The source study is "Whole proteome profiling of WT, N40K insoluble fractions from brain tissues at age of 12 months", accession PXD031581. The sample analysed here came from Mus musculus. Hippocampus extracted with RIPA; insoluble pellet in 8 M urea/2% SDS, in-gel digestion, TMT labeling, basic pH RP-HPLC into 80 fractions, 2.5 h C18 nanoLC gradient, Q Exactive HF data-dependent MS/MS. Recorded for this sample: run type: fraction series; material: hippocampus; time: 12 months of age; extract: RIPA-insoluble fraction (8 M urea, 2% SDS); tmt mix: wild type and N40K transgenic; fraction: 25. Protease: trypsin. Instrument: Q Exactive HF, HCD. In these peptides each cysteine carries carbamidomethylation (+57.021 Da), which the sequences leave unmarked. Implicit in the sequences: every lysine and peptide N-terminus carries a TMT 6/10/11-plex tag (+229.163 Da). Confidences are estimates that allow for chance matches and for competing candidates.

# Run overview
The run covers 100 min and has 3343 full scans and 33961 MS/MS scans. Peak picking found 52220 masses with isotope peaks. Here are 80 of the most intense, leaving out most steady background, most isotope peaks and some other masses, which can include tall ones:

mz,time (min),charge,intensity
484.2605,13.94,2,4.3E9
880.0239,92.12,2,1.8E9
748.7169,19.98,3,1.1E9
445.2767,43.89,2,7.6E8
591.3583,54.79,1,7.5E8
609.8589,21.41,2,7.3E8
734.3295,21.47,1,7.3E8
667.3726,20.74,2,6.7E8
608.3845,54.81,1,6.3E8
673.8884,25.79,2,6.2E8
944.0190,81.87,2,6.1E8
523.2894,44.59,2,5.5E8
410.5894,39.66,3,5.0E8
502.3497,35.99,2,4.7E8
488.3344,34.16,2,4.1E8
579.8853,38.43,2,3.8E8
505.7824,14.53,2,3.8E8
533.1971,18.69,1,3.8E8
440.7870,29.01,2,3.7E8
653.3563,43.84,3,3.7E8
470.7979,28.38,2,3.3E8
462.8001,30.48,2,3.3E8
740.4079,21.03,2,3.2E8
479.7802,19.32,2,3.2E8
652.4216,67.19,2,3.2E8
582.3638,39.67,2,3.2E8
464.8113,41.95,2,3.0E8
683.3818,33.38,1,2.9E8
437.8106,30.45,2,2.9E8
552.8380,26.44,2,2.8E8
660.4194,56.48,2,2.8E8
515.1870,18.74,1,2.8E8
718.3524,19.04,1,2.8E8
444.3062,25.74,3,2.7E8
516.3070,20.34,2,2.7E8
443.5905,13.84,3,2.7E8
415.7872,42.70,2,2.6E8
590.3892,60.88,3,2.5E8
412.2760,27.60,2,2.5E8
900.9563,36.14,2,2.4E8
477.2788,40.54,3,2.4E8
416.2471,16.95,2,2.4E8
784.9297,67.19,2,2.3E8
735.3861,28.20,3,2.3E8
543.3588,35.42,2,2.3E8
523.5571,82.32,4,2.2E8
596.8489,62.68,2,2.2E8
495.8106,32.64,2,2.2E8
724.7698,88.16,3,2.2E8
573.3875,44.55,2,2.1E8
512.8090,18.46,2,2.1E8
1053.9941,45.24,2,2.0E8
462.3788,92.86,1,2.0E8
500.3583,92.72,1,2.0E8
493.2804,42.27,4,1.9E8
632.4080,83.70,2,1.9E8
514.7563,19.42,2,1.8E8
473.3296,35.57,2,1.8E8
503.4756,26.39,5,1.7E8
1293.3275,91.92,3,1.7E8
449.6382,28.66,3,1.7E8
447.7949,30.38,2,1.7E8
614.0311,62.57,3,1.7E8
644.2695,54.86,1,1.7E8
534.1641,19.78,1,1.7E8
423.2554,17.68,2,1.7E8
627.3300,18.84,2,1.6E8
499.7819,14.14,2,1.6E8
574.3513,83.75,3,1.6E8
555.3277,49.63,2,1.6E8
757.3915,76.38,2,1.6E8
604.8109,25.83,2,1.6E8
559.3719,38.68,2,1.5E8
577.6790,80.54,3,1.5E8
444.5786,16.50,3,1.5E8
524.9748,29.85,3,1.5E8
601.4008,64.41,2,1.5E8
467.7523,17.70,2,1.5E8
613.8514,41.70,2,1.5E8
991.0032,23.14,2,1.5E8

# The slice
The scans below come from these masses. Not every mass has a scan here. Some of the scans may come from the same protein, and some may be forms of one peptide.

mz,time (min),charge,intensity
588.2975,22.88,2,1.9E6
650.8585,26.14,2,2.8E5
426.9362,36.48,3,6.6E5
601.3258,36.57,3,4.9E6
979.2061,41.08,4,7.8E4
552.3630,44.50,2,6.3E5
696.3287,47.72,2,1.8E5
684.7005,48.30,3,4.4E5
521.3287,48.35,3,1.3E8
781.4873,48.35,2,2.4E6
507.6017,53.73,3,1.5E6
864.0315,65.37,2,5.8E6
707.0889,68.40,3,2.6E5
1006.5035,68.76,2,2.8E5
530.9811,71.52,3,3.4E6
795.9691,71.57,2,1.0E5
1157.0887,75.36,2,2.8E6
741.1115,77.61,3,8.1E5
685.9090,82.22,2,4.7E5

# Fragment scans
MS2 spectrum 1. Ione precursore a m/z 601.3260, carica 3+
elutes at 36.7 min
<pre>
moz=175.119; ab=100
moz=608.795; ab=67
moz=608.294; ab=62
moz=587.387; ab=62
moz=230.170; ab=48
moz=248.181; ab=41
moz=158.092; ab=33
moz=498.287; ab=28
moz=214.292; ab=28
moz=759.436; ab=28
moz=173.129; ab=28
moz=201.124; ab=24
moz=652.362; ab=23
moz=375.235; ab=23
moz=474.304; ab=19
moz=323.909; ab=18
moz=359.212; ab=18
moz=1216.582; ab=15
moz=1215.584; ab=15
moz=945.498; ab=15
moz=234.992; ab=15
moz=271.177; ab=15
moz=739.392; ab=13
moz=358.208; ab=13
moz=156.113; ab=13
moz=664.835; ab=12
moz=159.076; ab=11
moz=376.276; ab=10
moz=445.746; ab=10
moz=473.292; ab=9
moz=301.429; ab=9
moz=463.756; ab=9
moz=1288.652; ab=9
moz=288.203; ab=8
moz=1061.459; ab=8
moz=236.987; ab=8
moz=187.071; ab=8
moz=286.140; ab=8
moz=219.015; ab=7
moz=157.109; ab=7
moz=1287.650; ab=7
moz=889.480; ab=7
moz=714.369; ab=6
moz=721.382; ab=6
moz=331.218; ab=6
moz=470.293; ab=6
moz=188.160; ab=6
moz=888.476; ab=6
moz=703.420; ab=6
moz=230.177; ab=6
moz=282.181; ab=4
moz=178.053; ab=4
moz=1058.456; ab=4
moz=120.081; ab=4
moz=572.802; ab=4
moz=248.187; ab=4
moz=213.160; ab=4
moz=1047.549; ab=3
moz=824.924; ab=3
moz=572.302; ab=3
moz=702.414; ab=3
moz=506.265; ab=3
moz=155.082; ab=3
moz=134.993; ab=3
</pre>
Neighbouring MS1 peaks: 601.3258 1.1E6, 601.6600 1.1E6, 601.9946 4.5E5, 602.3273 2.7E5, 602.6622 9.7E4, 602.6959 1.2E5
Suggested sequence: ERPGSTGEGDLVSLR
Assignment confidence: high, 99%
Not ruled out: nothing close
From: G protein-regulated inducer of neurite outgrowth 1 (Gprin1, Q3UNH4)
Peak labels: 175.119 is y1 +R, 288.203 is y2 +L, 375.235 is y3 +S, 474.304 is y4 +V, 587.387 is y5 +L, 702.414 is y6 +D, 759.436 is y7 +G, 888.476 is y8 +E, 945.498 is y9 +G, 1287.650 is y13, 359.212 is b1 +E, 1215.584 is b10, 608.294 is b10++, 664.835 is b11++ +L, 714.369 is b12++ +V, 157.109 is y1-H2O, 158.092 is y1-NH3, 271.177 is y2-NH3, 358.208 is y3-NH3, 498.287 is b2-NH3, 652.362 is b4-NH3, 739.392 is b5-NH3, 331.218 is a1, 155.082 is int. PG, 159.076 is int. TG, 173.129 is int. SL-CO, 187.071 is int. GE, 201.124 is int. SL, 213.160 is int. LV, 286.140 is int. GDL, 230.170 is tag ion, 608.795 is b10++ isotope, 889.480 is y8 isotope, 1216.582 is b10 isotope, 1288.652 is y13 isotope

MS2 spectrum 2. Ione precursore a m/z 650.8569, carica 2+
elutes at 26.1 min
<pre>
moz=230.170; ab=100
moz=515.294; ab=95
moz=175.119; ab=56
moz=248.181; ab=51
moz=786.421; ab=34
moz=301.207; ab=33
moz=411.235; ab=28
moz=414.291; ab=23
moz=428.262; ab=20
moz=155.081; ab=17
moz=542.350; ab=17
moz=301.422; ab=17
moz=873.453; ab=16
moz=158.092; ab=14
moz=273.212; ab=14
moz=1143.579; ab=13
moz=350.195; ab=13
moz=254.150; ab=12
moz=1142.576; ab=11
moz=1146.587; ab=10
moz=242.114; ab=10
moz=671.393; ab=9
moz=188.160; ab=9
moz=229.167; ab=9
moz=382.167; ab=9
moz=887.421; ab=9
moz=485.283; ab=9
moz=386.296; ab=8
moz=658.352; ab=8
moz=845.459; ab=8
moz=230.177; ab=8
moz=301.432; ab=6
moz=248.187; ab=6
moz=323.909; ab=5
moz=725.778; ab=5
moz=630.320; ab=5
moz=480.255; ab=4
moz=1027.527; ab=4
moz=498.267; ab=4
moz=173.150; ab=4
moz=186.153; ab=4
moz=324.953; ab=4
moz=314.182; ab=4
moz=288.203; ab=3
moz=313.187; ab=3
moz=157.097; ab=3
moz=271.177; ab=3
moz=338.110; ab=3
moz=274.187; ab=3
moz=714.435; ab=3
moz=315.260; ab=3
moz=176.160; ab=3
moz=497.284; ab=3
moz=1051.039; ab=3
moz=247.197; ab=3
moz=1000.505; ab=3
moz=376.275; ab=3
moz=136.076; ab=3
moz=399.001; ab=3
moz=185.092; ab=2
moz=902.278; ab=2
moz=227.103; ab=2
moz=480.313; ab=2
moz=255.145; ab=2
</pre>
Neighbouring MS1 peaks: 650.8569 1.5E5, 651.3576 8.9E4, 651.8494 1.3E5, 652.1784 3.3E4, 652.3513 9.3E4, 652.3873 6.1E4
Suggested sequence: ALQEDSPGVR
Assignment confidence: high, 99%
Not ruled out: nothing close
From: Zinc finger protein 32 (Znf32, Q80V23)
Peak labels: 175.119 is y1 +R, 274.187 is y2 +V, 428.262 is y4 +PG, 515.294 is y5 +S, 630.320 is y6 +D, 887.421 is y8 +QE, 1000.505 is y9 +L, 301.207 is b1 +A, 414.291 is b2 +L, 542.350 is b3 +Q, 671.393 is b4 +E, 786.421 is b5 +D, 873.453 is b6 +S, 1027.527 is b8 +PG, 158.092 is y1-NH3, 314.182 is y3-NH3, 411.235 is y4-NH3, 497.284 is y5-H2O, 498.267 is y5-NH3, 273.212 is a1, 386.296 is a2, 845.459 is a6, 155.081 is int. PG, 157.097 is int. GV, 185.092 is int. SP, 242.114 is int. SPG, 254.150 is int. PGV, 230.170 is tag ion

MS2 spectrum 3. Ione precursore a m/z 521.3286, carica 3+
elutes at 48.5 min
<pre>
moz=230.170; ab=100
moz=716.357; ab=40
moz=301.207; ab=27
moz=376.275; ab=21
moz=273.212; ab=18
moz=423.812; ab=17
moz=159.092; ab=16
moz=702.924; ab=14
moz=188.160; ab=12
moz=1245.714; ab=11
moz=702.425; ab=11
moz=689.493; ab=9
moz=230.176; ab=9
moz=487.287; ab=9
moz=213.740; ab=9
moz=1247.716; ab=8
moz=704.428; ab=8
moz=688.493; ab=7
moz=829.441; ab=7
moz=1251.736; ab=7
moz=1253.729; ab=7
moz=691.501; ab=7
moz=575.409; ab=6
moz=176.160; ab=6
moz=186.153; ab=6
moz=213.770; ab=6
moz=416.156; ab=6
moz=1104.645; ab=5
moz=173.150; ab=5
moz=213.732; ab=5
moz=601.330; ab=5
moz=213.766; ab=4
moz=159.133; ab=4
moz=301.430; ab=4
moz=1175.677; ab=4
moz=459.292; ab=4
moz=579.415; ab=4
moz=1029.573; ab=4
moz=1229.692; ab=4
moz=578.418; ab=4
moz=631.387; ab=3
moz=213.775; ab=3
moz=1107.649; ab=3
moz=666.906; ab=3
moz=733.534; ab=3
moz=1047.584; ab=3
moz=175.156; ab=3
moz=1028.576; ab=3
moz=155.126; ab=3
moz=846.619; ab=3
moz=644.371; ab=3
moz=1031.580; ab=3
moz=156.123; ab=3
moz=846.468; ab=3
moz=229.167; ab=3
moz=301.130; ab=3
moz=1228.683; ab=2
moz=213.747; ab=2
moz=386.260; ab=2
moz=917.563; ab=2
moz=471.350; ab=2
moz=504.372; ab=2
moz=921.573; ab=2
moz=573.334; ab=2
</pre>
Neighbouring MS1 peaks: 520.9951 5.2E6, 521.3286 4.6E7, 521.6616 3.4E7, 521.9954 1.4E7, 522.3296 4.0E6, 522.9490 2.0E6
Suggested sequence: AWNDIKK
Assignment confidence: high, 99%
Not ruled out: nothing close
From: Large ribosomal subunit protein uL4 (Rpl4, Q9D8E6)
Peak labels: 376.275 is y1 +K, 733.534 is y2 +K, 846.619 is y3 +I, 423.812 is y3++, 631.387 is y6++ +WND, 301.207 is b1 +A, 487.287 is b2 +W, 601.330 is b3 +N, 716.357 is b4 +D, 829.441 is b5 +I, 273.212 is a1, 459.292 is a2, 573.334 is a3, 416.156 is int. WND, 159.092 is imm(W), 230.170 is tag ion

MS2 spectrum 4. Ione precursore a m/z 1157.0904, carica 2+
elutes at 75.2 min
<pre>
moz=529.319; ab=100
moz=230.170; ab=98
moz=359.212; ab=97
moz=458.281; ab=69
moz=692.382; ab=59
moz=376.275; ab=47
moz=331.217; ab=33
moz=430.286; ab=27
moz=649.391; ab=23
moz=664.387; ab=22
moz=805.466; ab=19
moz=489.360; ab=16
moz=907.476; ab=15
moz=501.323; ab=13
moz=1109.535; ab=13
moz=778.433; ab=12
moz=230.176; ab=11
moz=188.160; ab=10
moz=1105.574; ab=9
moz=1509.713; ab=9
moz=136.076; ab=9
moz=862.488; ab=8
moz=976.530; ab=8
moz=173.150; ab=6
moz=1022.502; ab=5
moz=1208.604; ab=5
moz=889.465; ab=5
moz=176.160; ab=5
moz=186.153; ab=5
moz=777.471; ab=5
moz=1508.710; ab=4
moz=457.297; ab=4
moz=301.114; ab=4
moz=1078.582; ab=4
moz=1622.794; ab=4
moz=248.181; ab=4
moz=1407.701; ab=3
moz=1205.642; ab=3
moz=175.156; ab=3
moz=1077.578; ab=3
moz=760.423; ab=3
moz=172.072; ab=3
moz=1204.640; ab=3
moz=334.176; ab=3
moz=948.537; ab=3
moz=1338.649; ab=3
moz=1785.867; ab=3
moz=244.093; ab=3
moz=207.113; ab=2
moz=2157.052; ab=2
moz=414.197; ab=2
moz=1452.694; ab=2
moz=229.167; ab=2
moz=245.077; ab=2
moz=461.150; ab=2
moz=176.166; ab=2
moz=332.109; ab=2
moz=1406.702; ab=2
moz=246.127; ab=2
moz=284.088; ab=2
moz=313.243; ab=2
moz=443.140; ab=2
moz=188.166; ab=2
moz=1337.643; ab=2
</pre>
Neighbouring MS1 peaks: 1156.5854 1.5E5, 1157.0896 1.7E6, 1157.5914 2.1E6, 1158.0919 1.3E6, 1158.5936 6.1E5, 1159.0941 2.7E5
Suggested sequence: EVAYLGNEVSDEECLK
Assignment confidence: high, 99%
Not ruled out: nothing close
From: N-acylneuraminate cytidylyltransferase (Cmas, Q99KK2)
Peak labels: 376.275 is y1 +K, 489.360 is y2 +L, 649.391 is y3 +C, 778.433 is y4 +E, 907.476 is y5 +E, 1022.502 is y6 +D, 1109.535 is y7 +S, 1208.604 is y8 +V, 1337.643 is y9 +E, 1508.710 is y11 +GN, 359.212 is b1 +E, 458.281 is b2 +V, 529.319 is b3 +A, 692.382 is b4 +Y, 805.466 is b5 +L, 862.488 is b6 +G, 976.530 is b7 +N, 1105.574 is b8 +E, 1204.640 is b9 +V, 1406.702 is b11 +SD, 760.423 is y4-H2O, 889.465 is y5-H2O, 331.217 is a1, 430.286 is a2, 501.323 is a3, 664.387 is a4, 777.471 is a5, 948.537 is a7, 1077.578 is a8, 172.072 is int. GN, 244.093 is int. NE, 245.077 is int. DE, 301.114 is int. GNE, 332.109 is int. SDE, 334.176 is int. VAY, 414.197 is int. LGNE, 461.150 is int. SDEE, 136.076 is imm(Y), 230.170 is tag ion, 1078.582 is a8 isotope, 1205.642 is b9 isotope, 1338.649 is y9 isotope, 1407.701 is b11 isotope

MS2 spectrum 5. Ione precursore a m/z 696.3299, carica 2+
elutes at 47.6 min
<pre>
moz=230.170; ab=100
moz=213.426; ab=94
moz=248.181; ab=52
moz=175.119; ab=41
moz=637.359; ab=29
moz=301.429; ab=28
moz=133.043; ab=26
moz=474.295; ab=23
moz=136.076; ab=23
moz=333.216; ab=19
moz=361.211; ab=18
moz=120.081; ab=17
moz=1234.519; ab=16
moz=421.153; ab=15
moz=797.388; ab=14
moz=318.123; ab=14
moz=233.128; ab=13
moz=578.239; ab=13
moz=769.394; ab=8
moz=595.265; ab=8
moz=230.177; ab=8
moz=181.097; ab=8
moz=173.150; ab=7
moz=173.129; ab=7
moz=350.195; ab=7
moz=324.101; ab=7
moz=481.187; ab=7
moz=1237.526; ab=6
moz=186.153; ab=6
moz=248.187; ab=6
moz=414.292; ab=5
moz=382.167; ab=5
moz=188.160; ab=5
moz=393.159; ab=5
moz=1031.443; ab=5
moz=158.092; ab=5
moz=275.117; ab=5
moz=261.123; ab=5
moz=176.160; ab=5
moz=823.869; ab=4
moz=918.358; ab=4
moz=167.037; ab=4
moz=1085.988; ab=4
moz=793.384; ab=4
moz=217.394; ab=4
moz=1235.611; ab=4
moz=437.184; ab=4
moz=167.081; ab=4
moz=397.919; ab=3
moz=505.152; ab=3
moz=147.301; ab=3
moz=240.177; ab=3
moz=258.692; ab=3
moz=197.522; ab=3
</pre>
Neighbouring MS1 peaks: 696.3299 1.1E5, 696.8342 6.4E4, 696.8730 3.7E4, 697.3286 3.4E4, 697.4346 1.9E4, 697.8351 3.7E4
Suggested sequence: MLYCPYCR
Assignment confidence: high, 98%
Not ruled out: nothing close
From: Glypican-6 (Gpc6, Q9R087)
Peak labels: 175.119 is y1 +R, 595.265 is y4 +PYC, 918.358 is y6 +YC, 1031.443 is y7 +L, 361.211 is b1 +M, 474.295 is b2 +L, 637.359 is b3 +Y, 797.388 is b4 +C, 158.092 is y1-NH3, 318.123 is y2-NH3, 481.187 is y3-NH3, 578.239 is y4-NH3, 333.216 is a1, 769.394 is a4, 421.153 is int. YCP, 437.184 is int. LYC, 133.043 is imm(C(cam)), 136.076 is imm(Y), 230.170 is tag ion

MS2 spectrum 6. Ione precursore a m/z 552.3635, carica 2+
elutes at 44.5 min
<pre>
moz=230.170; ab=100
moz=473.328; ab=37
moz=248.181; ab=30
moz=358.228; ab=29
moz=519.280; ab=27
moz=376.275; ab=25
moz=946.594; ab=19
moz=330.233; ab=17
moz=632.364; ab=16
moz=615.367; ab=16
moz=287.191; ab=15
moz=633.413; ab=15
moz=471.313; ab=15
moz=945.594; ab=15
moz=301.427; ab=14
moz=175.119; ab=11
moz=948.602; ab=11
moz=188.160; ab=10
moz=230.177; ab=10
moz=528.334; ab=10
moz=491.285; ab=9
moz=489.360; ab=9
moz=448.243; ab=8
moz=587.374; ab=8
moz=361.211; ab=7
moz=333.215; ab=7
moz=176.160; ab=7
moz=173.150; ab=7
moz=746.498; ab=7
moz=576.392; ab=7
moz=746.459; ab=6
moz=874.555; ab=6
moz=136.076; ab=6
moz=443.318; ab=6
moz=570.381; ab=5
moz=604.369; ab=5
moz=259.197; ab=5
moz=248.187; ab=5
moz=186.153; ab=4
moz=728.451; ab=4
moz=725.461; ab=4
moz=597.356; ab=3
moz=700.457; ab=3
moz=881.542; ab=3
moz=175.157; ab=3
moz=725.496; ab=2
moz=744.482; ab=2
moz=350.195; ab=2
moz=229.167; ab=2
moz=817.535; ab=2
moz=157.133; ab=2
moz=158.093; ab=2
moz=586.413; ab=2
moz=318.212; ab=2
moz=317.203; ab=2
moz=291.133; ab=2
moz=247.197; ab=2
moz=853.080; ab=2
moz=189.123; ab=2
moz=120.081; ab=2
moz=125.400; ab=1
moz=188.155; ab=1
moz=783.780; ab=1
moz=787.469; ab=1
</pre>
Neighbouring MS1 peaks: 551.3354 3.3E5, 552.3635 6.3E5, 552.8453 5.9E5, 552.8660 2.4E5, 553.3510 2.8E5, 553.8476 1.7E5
Suggested sequence: GALGSLK
Assignment confidence: high, 99%
Not ruled out: nothing close
From: Protein ecdysoneless homolog (Ecd, Q9CS74)
Peak labels: 376.275 is y1 +K, 489.360 is y2 +L, 576.392 is y3 +S, 633.413 is y4 +G, 746.498 is y5 +L, 817.535 is y6 +A, 287.191 is b1 +G, 358.228 is b2 +A, 471.313 is b3 +L, 528.334 is b4 +G, 615.367 is b5 +S, 728.451 is b6 +L, 597.356 is b5-H2O, 259.197 is a1, 330.233 is a2, 443.318 is a3, 587.374 is a5, 700.457 is a6, 230.170 is tag ion

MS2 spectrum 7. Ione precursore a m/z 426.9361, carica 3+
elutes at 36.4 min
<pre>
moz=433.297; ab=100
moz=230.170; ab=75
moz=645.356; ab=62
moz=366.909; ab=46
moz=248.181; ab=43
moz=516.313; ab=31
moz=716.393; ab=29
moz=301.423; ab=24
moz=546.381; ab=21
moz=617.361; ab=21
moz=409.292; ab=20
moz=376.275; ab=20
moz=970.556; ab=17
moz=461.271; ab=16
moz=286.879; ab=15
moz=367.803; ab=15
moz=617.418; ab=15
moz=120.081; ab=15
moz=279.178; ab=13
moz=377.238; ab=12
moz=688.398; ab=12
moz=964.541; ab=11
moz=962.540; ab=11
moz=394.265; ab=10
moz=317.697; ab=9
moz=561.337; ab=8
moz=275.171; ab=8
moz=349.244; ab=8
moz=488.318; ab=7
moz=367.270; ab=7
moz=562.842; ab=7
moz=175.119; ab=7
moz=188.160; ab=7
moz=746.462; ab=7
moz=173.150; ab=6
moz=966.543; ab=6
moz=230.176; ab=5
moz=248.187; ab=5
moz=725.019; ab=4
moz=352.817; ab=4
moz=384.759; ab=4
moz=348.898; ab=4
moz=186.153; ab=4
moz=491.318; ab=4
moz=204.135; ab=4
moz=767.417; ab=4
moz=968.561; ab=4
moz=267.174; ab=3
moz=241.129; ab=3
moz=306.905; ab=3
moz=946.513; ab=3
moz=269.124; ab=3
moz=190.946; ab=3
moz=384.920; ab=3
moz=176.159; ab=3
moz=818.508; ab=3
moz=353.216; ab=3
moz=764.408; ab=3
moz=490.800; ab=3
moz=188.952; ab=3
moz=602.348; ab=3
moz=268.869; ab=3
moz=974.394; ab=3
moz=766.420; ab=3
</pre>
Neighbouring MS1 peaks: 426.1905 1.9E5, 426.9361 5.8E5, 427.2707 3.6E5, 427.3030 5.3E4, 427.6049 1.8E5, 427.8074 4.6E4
Suggested sequence: FREALGK
Assignment confidence: low, 60%
Not ruled out: FREAIGK - low, 40%
From: Nucleolar pre-ribosomal-associated protein 1 (Urb1, Q571H0) (or a close relative)
Peak labels, assuming the first: 376.275 is y1 +K, 433.297 is y2 +G, 546.381 is y3 +L, 617.418 is y4 +A, 746.462 is y5 +E, 377.238 is b1 +F, 267.174 is b2++ +R, 516.313 is b2-NH3, 645.356 is b3-NH3, 716.393 is b4-NH3, 349.244 is a1, 120.081 is imm(F), 230.170 is tag ion

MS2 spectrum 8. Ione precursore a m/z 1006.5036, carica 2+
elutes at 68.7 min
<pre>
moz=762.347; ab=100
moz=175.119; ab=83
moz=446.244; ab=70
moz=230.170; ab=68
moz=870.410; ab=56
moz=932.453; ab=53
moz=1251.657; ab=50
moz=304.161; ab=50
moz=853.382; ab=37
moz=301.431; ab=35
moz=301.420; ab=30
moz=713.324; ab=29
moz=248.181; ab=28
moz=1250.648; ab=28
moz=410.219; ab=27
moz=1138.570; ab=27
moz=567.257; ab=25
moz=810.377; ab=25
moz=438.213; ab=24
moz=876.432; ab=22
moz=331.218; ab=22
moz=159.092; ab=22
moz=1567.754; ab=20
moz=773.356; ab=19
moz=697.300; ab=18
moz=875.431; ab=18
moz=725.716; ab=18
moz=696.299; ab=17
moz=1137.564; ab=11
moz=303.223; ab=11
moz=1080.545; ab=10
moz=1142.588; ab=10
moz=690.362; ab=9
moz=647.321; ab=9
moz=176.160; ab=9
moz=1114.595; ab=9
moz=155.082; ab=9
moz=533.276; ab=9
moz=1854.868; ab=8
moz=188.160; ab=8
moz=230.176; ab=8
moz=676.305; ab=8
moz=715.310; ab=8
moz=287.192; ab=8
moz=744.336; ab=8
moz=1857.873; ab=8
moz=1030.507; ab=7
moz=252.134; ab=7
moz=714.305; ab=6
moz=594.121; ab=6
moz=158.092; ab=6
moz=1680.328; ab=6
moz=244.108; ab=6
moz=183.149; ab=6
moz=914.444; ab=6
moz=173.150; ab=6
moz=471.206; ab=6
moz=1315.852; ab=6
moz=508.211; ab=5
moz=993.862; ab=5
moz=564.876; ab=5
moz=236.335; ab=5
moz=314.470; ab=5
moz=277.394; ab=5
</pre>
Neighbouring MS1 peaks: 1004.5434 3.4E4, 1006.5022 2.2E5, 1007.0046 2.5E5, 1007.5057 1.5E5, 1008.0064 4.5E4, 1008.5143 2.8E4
Suggested sequence: TDSNDLGPLPPGWEER
Assignment confidence: high, 99%
Not ruled out: nothing close
From: E3 ubiquitin-protein ligase NEDD4 (Nedd4, P46935)
Peak labels: 175.119 is y1 +R, 304.161 is y2 +E, 676.305 is y5 +GWE, 773.356 is y6 +P, 870.410 is y7 +P, 1080.545 is y9 +PL, 1137.564 is y10 +G, 1250.648 is y11 +L, 331.218 is b1 +T, 446.244 is b2 +D, 533.276 is b3 +S, 647.321 is b4 +N, 762.347 is b5 +D, 875.431 is b6 +L, 932.453 is b7 +G, 1142.588 is b9 +PL, 158.092 is y1-NH3, 853.382 is y7-NH3, 744.336 is b5-H2O, 914.444 is b7-H2O, 303.223 is a1, 1114.595 is a9, 155.082 is int. GP, 244.108 is int. GW, 252.134 is int. PPG, 438.213 is int. PPGW, 567.257 is int. PPGWE, 696.299 is int. PPGWEE, 159.092 is imm(W), 230.170 is tag ion

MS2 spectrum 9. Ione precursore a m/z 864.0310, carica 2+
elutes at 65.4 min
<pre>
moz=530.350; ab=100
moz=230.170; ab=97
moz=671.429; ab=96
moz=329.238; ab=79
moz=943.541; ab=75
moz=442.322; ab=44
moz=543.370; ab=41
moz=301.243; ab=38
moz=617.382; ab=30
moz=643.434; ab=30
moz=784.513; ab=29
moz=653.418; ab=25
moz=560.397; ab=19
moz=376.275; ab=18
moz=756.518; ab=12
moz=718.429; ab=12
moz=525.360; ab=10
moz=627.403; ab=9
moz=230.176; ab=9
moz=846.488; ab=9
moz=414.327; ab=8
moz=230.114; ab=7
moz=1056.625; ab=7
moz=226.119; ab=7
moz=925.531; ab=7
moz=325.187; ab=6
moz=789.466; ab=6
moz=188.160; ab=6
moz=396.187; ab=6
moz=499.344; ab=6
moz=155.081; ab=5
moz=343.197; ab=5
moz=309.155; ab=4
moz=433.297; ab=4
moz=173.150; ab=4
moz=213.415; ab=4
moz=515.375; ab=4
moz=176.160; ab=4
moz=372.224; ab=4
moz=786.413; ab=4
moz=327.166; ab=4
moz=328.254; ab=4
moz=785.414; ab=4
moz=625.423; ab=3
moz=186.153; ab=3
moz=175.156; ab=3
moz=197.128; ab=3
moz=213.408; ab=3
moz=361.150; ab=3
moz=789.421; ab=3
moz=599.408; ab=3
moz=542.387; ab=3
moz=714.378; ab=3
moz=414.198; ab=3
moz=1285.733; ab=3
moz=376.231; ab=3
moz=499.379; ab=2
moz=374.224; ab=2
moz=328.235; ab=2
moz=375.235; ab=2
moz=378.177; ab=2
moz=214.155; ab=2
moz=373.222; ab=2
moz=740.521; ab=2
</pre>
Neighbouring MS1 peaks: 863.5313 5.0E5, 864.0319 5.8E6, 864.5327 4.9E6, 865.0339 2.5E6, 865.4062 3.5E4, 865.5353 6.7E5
Suggested sequence: VITQIPGATSPGK
Assignment confidence: high, 99%
Not ruled out: nothing close
From: G protein-regulated inducer of neurite outgrowth 1 (Gprin1, Q3UNH4)
Peak labels: 376.275 is y1 +K, 433.297 is y2 +G, 530.350 is y3 +P, 617.382 is y4 +S, 718.429 is y5 +T, 789.466 is y6 +A, 846.488 is y7 +G, 943.541 is y8 +P, 1056.625 is y9 +I, 1285.733 is y11 +TQ, 329.238 is b1 +V, 442.322 is b2 +I, 543.370 is b3 +T, 671.429 is b4 +Q, 784.513 is b5 +I, 925.531 is y8-H2O, 525.360 is b3-H2O, 653.418 is b4-H2O, 301.243 is a1, 414.327 is a2, 515.375 is a3, 643.434 is a4, 756.518 is a5, 155.081 is int. PG, 226.119 is int. PGA, 230.114 is int. TQ, 325.187 is int. ITQ-H2O, 327.166 is int. PGAT, 343.197 is int. ITQ, 414.198 is int. PGATS, 230.170 is tag ion

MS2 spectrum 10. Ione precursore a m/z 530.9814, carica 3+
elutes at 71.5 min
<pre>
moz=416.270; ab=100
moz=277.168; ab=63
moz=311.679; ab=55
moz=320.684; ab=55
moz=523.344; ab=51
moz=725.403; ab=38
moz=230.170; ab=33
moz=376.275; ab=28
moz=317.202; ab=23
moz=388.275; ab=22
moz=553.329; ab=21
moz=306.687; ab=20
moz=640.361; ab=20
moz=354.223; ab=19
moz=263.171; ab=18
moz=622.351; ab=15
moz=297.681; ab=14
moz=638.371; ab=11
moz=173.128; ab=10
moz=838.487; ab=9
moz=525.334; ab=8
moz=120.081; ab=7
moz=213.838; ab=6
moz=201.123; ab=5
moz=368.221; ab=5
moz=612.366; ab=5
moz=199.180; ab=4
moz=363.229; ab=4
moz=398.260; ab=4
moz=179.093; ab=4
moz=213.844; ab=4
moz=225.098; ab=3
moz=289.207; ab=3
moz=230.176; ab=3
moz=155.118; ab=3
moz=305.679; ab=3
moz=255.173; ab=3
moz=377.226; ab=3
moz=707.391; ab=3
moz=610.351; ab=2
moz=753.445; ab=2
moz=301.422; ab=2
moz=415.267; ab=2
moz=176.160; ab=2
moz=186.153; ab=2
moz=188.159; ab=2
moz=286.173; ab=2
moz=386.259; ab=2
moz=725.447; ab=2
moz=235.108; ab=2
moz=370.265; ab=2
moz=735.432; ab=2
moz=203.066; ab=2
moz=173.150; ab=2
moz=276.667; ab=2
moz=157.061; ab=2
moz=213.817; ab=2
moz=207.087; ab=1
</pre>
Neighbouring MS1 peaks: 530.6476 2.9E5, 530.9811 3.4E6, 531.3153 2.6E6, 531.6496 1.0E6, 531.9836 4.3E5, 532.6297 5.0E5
Suggested sequence: SVHSLISDFK
Assignment confidence: high, 99%
Not ruled out: nothing close
From: Syntaxin-binding protein 1 (Stxbp1, O08599)
Peak labels: 376.275 is y1 +K, 523.344 is y2 +F, 638.371 is y3 +D, 725.403 is y4 +S, 838.487 is y5 +I, 317.202 is b1 +S, 416.270 is b2 +V, 553.329 is b3 +H, 277.168 is b3++, 640.361 is b4 +S, 320.684 is b4++, 753.445 is b5 +L, 377.226 is b5++, 707.391 is y4-H2O, 398.260 is b2-H2O, 622.351 is b4-H2O, 311.679 is b4-H2O++, 735.432 is b5-H2O, 368.221 is b5-H2O++, 289.207 is a1, 388.275 is a2, 525.334 is a3, 612.366 is a4, 725.447 is a5, 173.128 is int. SL-CO, 201.123 is int. SL, 203.066 is int. SD, 207.087 is int. HS-H2O, 225.098 is int. HS, 120.081 is imm(F), 230.170 is tag ion

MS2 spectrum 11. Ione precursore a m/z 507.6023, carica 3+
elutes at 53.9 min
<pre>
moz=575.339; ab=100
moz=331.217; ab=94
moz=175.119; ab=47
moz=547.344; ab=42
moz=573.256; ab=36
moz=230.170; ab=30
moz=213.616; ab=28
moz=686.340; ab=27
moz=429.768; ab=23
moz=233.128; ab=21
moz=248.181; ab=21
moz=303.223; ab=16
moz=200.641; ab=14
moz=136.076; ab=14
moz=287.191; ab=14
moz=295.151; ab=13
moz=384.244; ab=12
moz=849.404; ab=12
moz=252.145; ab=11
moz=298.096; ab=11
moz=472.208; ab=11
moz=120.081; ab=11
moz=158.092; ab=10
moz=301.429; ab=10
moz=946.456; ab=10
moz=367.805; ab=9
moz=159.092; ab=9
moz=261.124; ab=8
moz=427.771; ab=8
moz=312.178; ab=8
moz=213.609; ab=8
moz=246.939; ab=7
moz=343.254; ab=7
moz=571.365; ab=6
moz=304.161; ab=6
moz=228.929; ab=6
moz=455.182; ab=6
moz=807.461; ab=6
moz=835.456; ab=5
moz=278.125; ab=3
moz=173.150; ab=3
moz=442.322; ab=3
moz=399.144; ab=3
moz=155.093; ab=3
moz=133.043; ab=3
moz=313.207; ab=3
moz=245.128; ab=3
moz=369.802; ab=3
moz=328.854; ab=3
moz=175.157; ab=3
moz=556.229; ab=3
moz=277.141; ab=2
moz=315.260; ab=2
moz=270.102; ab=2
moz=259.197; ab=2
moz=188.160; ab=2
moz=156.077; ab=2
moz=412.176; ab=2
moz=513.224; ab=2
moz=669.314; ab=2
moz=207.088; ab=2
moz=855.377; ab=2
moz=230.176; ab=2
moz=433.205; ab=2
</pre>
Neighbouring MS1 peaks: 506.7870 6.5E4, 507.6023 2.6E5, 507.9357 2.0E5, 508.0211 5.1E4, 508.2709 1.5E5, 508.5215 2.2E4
Suggested sequence: TPFPYITCHR
Assignment confidence: high, 99%
Not ruled out: nothing close
From: Drebrin (Dbn1, Q9QXS6)
Peak labels: 175.119 is y1 +R, 312.178 is y2 +H, 472.208 is y3 +C, 573.256 is y4 +T, 686.340 is y5 +I, 849.404 is y6 +Y, 946.456 is y7 +P, 331.217 is b1 +T, 575.339 is b3 +PF, 835.456 is b5 +PY, 158.092 is y1-NH3, 295.151 is y2-NH3, 455.182 is y3-NH3, 556.229 is y4-NH3, 278.125 is y4-H2O++, 669.314 is y5-NH3, 303.223 is a1, 547.344 is a3, 807.461 is a5, 233.128 is int. PY-CO, 245.128 is int. PF, 261.124 is int. PY, 270.102 is int. CH-CO, 298.096 is int. CH, 399.144 is int. TCH, 120.081 is imm(F), 133.043 is imm(C(cam)), 136.076 is imm(Y), 230.170 is tag ion

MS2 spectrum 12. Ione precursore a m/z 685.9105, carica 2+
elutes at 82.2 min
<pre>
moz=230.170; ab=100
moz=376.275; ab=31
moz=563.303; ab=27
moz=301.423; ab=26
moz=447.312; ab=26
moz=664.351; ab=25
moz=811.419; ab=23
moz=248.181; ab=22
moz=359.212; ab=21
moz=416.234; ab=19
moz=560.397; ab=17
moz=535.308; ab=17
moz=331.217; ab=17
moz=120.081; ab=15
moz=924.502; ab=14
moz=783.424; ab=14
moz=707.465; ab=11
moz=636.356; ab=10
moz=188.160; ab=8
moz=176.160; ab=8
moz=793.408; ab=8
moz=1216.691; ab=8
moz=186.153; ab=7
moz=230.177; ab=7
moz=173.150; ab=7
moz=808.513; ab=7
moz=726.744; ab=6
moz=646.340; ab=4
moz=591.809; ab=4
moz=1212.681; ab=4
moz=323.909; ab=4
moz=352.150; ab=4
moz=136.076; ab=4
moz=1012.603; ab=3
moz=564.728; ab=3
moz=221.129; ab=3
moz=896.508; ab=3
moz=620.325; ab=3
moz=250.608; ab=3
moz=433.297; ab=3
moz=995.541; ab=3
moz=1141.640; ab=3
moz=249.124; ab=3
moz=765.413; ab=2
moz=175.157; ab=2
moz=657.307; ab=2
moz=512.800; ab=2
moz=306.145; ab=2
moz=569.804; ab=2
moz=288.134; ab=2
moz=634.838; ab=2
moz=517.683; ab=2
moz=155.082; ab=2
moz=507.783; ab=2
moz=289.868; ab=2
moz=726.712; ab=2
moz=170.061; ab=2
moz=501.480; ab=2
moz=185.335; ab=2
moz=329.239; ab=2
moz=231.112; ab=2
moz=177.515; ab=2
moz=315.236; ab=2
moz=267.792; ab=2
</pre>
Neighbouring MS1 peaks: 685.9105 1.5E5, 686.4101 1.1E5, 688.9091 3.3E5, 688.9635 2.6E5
Suggested sequence: EGFTFLAK
Assignment confidence: high, 99%
Not ruled out: nothing close
From: Ubiquitin-like modifier-activating enzyme ATG7 (Atg7, Q9D906)
Peak labels: 376.275 is y1 +K, 447.312 is y2 +A, 560.397 is y3 +L, 707.465 is y4 +F, 808.513 is y5 +T, 1012.603 is y7 +GF, 359.212 is b1 +E, 416.234 is b2 +G, 563.303 is b3 +F, 664.351 is b4 +T, 811.419 is b5 +F, 924.502 is b6 +L, 995.541 is b7 +A, 646.340 is b4-H2O, 793.408 is b5-H2O, 331.217 is a1, 535.308 is a3, 636.356 is a4, 783.424 is a5, 896.508 is a6, 221.129 is int. FT-CO, 231.112 is int. FT-H2O, 249.124 is int. FT, 288.134 is int. GFT-H2O, 306.145 is int. GFT, 120.081 is imm(F), 230.170 is tag ion

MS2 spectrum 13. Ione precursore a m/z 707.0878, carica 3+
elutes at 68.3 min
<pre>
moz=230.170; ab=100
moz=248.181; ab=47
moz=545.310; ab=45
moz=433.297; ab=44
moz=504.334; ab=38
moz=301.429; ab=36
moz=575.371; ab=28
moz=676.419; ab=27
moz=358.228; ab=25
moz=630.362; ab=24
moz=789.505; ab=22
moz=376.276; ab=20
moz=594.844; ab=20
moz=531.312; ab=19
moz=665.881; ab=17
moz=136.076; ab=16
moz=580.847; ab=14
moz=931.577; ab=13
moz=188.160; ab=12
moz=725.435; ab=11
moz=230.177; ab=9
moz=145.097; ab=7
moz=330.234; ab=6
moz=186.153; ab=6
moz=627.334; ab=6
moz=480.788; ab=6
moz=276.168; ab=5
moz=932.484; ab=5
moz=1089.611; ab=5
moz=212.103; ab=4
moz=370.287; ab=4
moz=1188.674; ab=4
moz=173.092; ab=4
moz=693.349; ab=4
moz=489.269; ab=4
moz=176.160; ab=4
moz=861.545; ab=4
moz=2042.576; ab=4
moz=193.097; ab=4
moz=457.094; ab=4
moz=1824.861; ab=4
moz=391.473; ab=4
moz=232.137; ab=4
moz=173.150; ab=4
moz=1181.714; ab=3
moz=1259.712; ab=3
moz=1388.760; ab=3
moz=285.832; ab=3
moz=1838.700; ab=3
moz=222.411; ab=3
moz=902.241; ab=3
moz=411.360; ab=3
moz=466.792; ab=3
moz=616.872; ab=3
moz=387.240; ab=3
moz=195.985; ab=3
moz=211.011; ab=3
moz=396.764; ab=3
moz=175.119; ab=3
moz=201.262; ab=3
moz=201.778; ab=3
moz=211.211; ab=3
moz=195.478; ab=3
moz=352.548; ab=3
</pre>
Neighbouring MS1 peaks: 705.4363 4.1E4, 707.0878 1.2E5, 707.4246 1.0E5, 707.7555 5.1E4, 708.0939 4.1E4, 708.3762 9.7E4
Suggested sequence: QMKNEVAALTAAGK
Assignment confidence: high, 99%
Not ruled out: nothing close
From: ATP synthase F(1) complex subunit gamma, mitochondrial (Atp5f1c, Q91VR2)
Peak labels: 376.276 is y1 +K, 433.297 is y2 +G, 504.334 is y3 +A, 575.371 is y4 +A, 676.419 is y5 +T, 789.505 is y6 +L, 931.577 is y8 +AA, 358.228 is b1 +Q, 489.269 is b2 +M, 480.788 is b4++ +KN, 1089.611 is b5 +E, 545.310 is b5++, 1188.674 is b6 +V, 594.844 is b6++, 1259.712 is b7 +A, 630.362 is b7++, 665.881 is b8++ +A, 330.234 is a1, 145.097 is int. TA-CO, 173.092 is int. TA, 230.170 is tag ion

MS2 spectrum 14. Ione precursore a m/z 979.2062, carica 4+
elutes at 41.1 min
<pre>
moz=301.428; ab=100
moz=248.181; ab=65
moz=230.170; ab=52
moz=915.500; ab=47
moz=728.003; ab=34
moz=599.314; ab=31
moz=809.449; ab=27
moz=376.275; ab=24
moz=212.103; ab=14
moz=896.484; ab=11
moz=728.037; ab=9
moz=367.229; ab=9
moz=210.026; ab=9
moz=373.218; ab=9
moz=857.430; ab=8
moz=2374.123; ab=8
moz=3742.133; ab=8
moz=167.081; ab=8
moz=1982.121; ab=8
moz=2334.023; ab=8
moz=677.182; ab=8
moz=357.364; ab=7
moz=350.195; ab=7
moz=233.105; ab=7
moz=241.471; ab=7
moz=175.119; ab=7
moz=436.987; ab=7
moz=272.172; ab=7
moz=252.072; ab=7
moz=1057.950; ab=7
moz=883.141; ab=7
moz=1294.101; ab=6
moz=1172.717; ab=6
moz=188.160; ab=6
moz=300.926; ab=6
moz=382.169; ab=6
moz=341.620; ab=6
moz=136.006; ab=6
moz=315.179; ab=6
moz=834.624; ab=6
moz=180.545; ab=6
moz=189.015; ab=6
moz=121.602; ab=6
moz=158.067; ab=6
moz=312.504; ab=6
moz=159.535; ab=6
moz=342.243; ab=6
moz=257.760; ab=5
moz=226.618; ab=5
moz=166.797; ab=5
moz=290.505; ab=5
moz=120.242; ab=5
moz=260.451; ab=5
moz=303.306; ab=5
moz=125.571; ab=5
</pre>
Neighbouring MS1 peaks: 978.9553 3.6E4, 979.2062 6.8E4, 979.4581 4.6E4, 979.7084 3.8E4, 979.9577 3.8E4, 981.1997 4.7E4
Suggested sequence: HTSSSGAAEGASCSERPAGSLACPSPNCSPLPETPR at M+2
Assignment confidence: low, 60%
Not ruled out: nothing close
From: G protein-regulated inducer of neurite outgrowth 1 (Gprin1, Q3UNH4), if the peptide is right
Peak labels: 175.119 is y1 +R, 272.172 is y2 +P, 373.218 is y3 +T, 599.314 is y5 +PE, 809.449 is y7 +PL, 896.484 is y8 +S, 367.229 is b1 +H, 857.430 is b7, 230.170 is tag ion

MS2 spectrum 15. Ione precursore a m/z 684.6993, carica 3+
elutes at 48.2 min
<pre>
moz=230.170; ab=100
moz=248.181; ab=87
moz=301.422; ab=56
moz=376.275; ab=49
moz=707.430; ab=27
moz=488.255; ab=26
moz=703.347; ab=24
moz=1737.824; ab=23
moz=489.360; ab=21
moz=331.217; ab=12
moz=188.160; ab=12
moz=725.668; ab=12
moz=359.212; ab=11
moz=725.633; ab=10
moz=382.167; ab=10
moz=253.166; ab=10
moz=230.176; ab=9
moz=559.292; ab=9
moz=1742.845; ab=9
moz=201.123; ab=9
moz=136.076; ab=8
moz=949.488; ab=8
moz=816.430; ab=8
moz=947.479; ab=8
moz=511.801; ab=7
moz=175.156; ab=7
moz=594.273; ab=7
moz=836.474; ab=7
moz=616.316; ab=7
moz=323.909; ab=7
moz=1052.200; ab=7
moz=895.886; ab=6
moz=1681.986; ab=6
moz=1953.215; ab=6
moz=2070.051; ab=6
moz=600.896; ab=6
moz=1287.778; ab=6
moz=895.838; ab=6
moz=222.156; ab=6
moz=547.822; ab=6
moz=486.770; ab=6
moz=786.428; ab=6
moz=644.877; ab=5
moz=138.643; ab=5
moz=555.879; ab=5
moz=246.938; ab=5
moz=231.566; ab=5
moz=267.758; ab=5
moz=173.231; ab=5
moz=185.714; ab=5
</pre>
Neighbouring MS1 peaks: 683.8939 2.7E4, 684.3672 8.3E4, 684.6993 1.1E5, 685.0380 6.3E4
Suggested sequence: EEAGSLRNEESMLK at M+1
Assignment confidence: fairly high, 90%
Not ruled out: EEAGSLRN[Deamidated]EESMLK - very low, 10%
From: G protein-regulated inducer of neurite outgrowth 1 (Gprin1, Q3UNH4)
Peak labels, assuming the first: 376.275 is y1 +K, 489.360 is y2 +L, 707.430 is y4 +SM, 836.474 is y5 +E, 359.212 is b1 +E, 488.255 is b2 +E, 559.292 is b3 +A, 616.316 is b4 +G, 703.347 is b5 +S, 816.430 is b6 +L, 486.770 is b7++ +R, 331.217 is a1, 230.170 is tag ion

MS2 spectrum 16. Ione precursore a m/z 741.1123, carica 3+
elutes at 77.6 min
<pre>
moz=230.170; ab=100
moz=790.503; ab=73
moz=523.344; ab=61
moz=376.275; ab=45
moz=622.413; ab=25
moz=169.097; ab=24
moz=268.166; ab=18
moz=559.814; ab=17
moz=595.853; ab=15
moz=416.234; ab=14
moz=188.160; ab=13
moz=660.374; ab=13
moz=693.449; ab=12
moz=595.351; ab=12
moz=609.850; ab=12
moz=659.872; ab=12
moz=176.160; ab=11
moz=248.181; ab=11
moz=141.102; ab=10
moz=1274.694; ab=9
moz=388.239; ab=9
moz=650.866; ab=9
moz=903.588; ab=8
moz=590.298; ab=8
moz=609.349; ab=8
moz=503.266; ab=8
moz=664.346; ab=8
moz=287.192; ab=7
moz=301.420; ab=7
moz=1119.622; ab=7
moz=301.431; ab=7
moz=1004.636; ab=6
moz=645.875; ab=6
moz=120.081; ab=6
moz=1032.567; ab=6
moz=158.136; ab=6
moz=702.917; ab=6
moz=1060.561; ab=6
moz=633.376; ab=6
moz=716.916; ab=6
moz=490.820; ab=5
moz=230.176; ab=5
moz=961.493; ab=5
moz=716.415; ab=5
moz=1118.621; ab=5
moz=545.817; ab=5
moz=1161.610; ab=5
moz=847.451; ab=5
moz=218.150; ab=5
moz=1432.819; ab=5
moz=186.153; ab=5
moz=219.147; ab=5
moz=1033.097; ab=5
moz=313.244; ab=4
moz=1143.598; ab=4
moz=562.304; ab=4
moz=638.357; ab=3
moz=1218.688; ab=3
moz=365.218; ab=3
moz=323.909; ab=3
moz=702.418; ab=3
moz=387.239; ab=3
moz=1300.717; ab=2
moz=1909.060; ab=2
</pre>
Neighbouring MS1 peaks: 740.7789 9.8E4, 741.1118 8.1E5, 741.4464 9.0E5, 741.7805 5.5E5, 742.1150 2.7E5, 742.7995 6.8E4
Suggested sequence: GESSGKNVTLPAVFK
Assignment confidence: high, 99%
Not ruled out: nothing close
From: Large ribosomal subunit protein uL4 (Rpl4, Q9D8E6)
Peak labels: 376.275 is y1 +K, 523.344 is y2 +F, 622.413 is y3 +V, 693.449 is y4 +A, 790.503 is y5 +P, 903.588 is y6 +L, 1004.636 is y7 +T, 287.192 is b1 +G, 416.234 is b2 +E, 503.266 is b3 +S, 590.298 is b4 +S, 1118.621 is b7 +GKN, 559.814 is b7++, 609.349 is b8++ +V, 659.872 is b9++ +T, 716.415 is b10++ +L, 387.239 is y5-NH3++, 1300.717 is b9-H2O, 650.866 is b9-H2O++, 388.239 is a2, 562.304 is a4, 141.102 is int. PA-CO, 169.097 is int. PA, 268.166 is int. PAV, 120.081 is imm(F), 230.170 is tag ion, 609.850 is b8++ isotope, 660.374 is b9++ isotope, 716.916 is b10++ isotope

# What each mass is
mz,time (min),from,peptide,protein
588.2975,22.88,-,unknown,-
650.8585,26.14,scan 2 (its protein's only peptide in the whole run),ALQEDSPGVR,Znf32 (rests on one peptide)
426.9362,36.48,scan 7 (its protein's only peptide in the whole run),FREALGK (I or L uncertain),Urb1 (or a close relative) (rests on one peptide)
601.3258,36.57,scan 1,ERPGSTGEGDLVSLR,Gprin1
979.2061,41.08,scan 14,HTSSSGAAEGASCSERPAGSLACPSPNCSPLPETPR at M+2 (uncertain),"Gprin1, if the peptide is right"
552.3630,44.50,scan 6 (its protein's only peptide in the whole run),GALGSLK,Ecd (rests on one peptide)
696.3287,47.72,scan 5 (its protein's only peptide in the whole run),MLYCPYCR,Gpc6 (rests on one peptide)
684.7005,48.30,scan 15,EEAGSLRNEESMLK at M+1,Gprin1
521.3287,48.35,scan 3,AWNDIKK,Rpl4
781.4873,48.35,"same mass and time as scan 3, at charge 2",AWNDIKK,Rpl4
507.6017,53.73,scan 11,TPFPYITCHR,Dbn1
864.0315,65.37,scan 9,VITQIPGATSPGK,Gprin1
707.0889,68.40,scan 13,QMKNEVAALTAAGK,Atp5f1c
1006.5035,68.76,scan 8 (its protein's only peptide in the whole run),TDSNDLGPLPPGWEER,Nedd4 (rests on one peptide)
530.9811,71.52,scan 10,SVHSLISDFK,Stxbp1
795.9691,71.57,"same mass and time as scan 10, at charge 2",SVHSLISDFK,Stxbp1
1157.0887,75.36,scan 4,EVAYLGNEVSDEECLK,Cmas
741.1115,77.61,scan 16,GESSGKNVTLPAVFK,Rpl4
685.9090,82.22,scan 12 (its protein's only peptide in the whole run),EGFTFLAK,Atg7 (rests on one peptide)

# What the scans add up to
- Scans 1, 9 and 15: 3 peptides of G protein-regulated inducer of neurite outgrowth 1 (Gprin1, Q3UNH4). These scans cover residues 122-135, 215-229 and 567-579 of its 932 residues. Scan 14 may belong here too.
- Scans 3 and 16: 2 peptides of Large ribosomal subunit protein uL4 (Rpl4, Q9D8E6). These scans cover residues 15-29 and 176-182 of its 419 residues.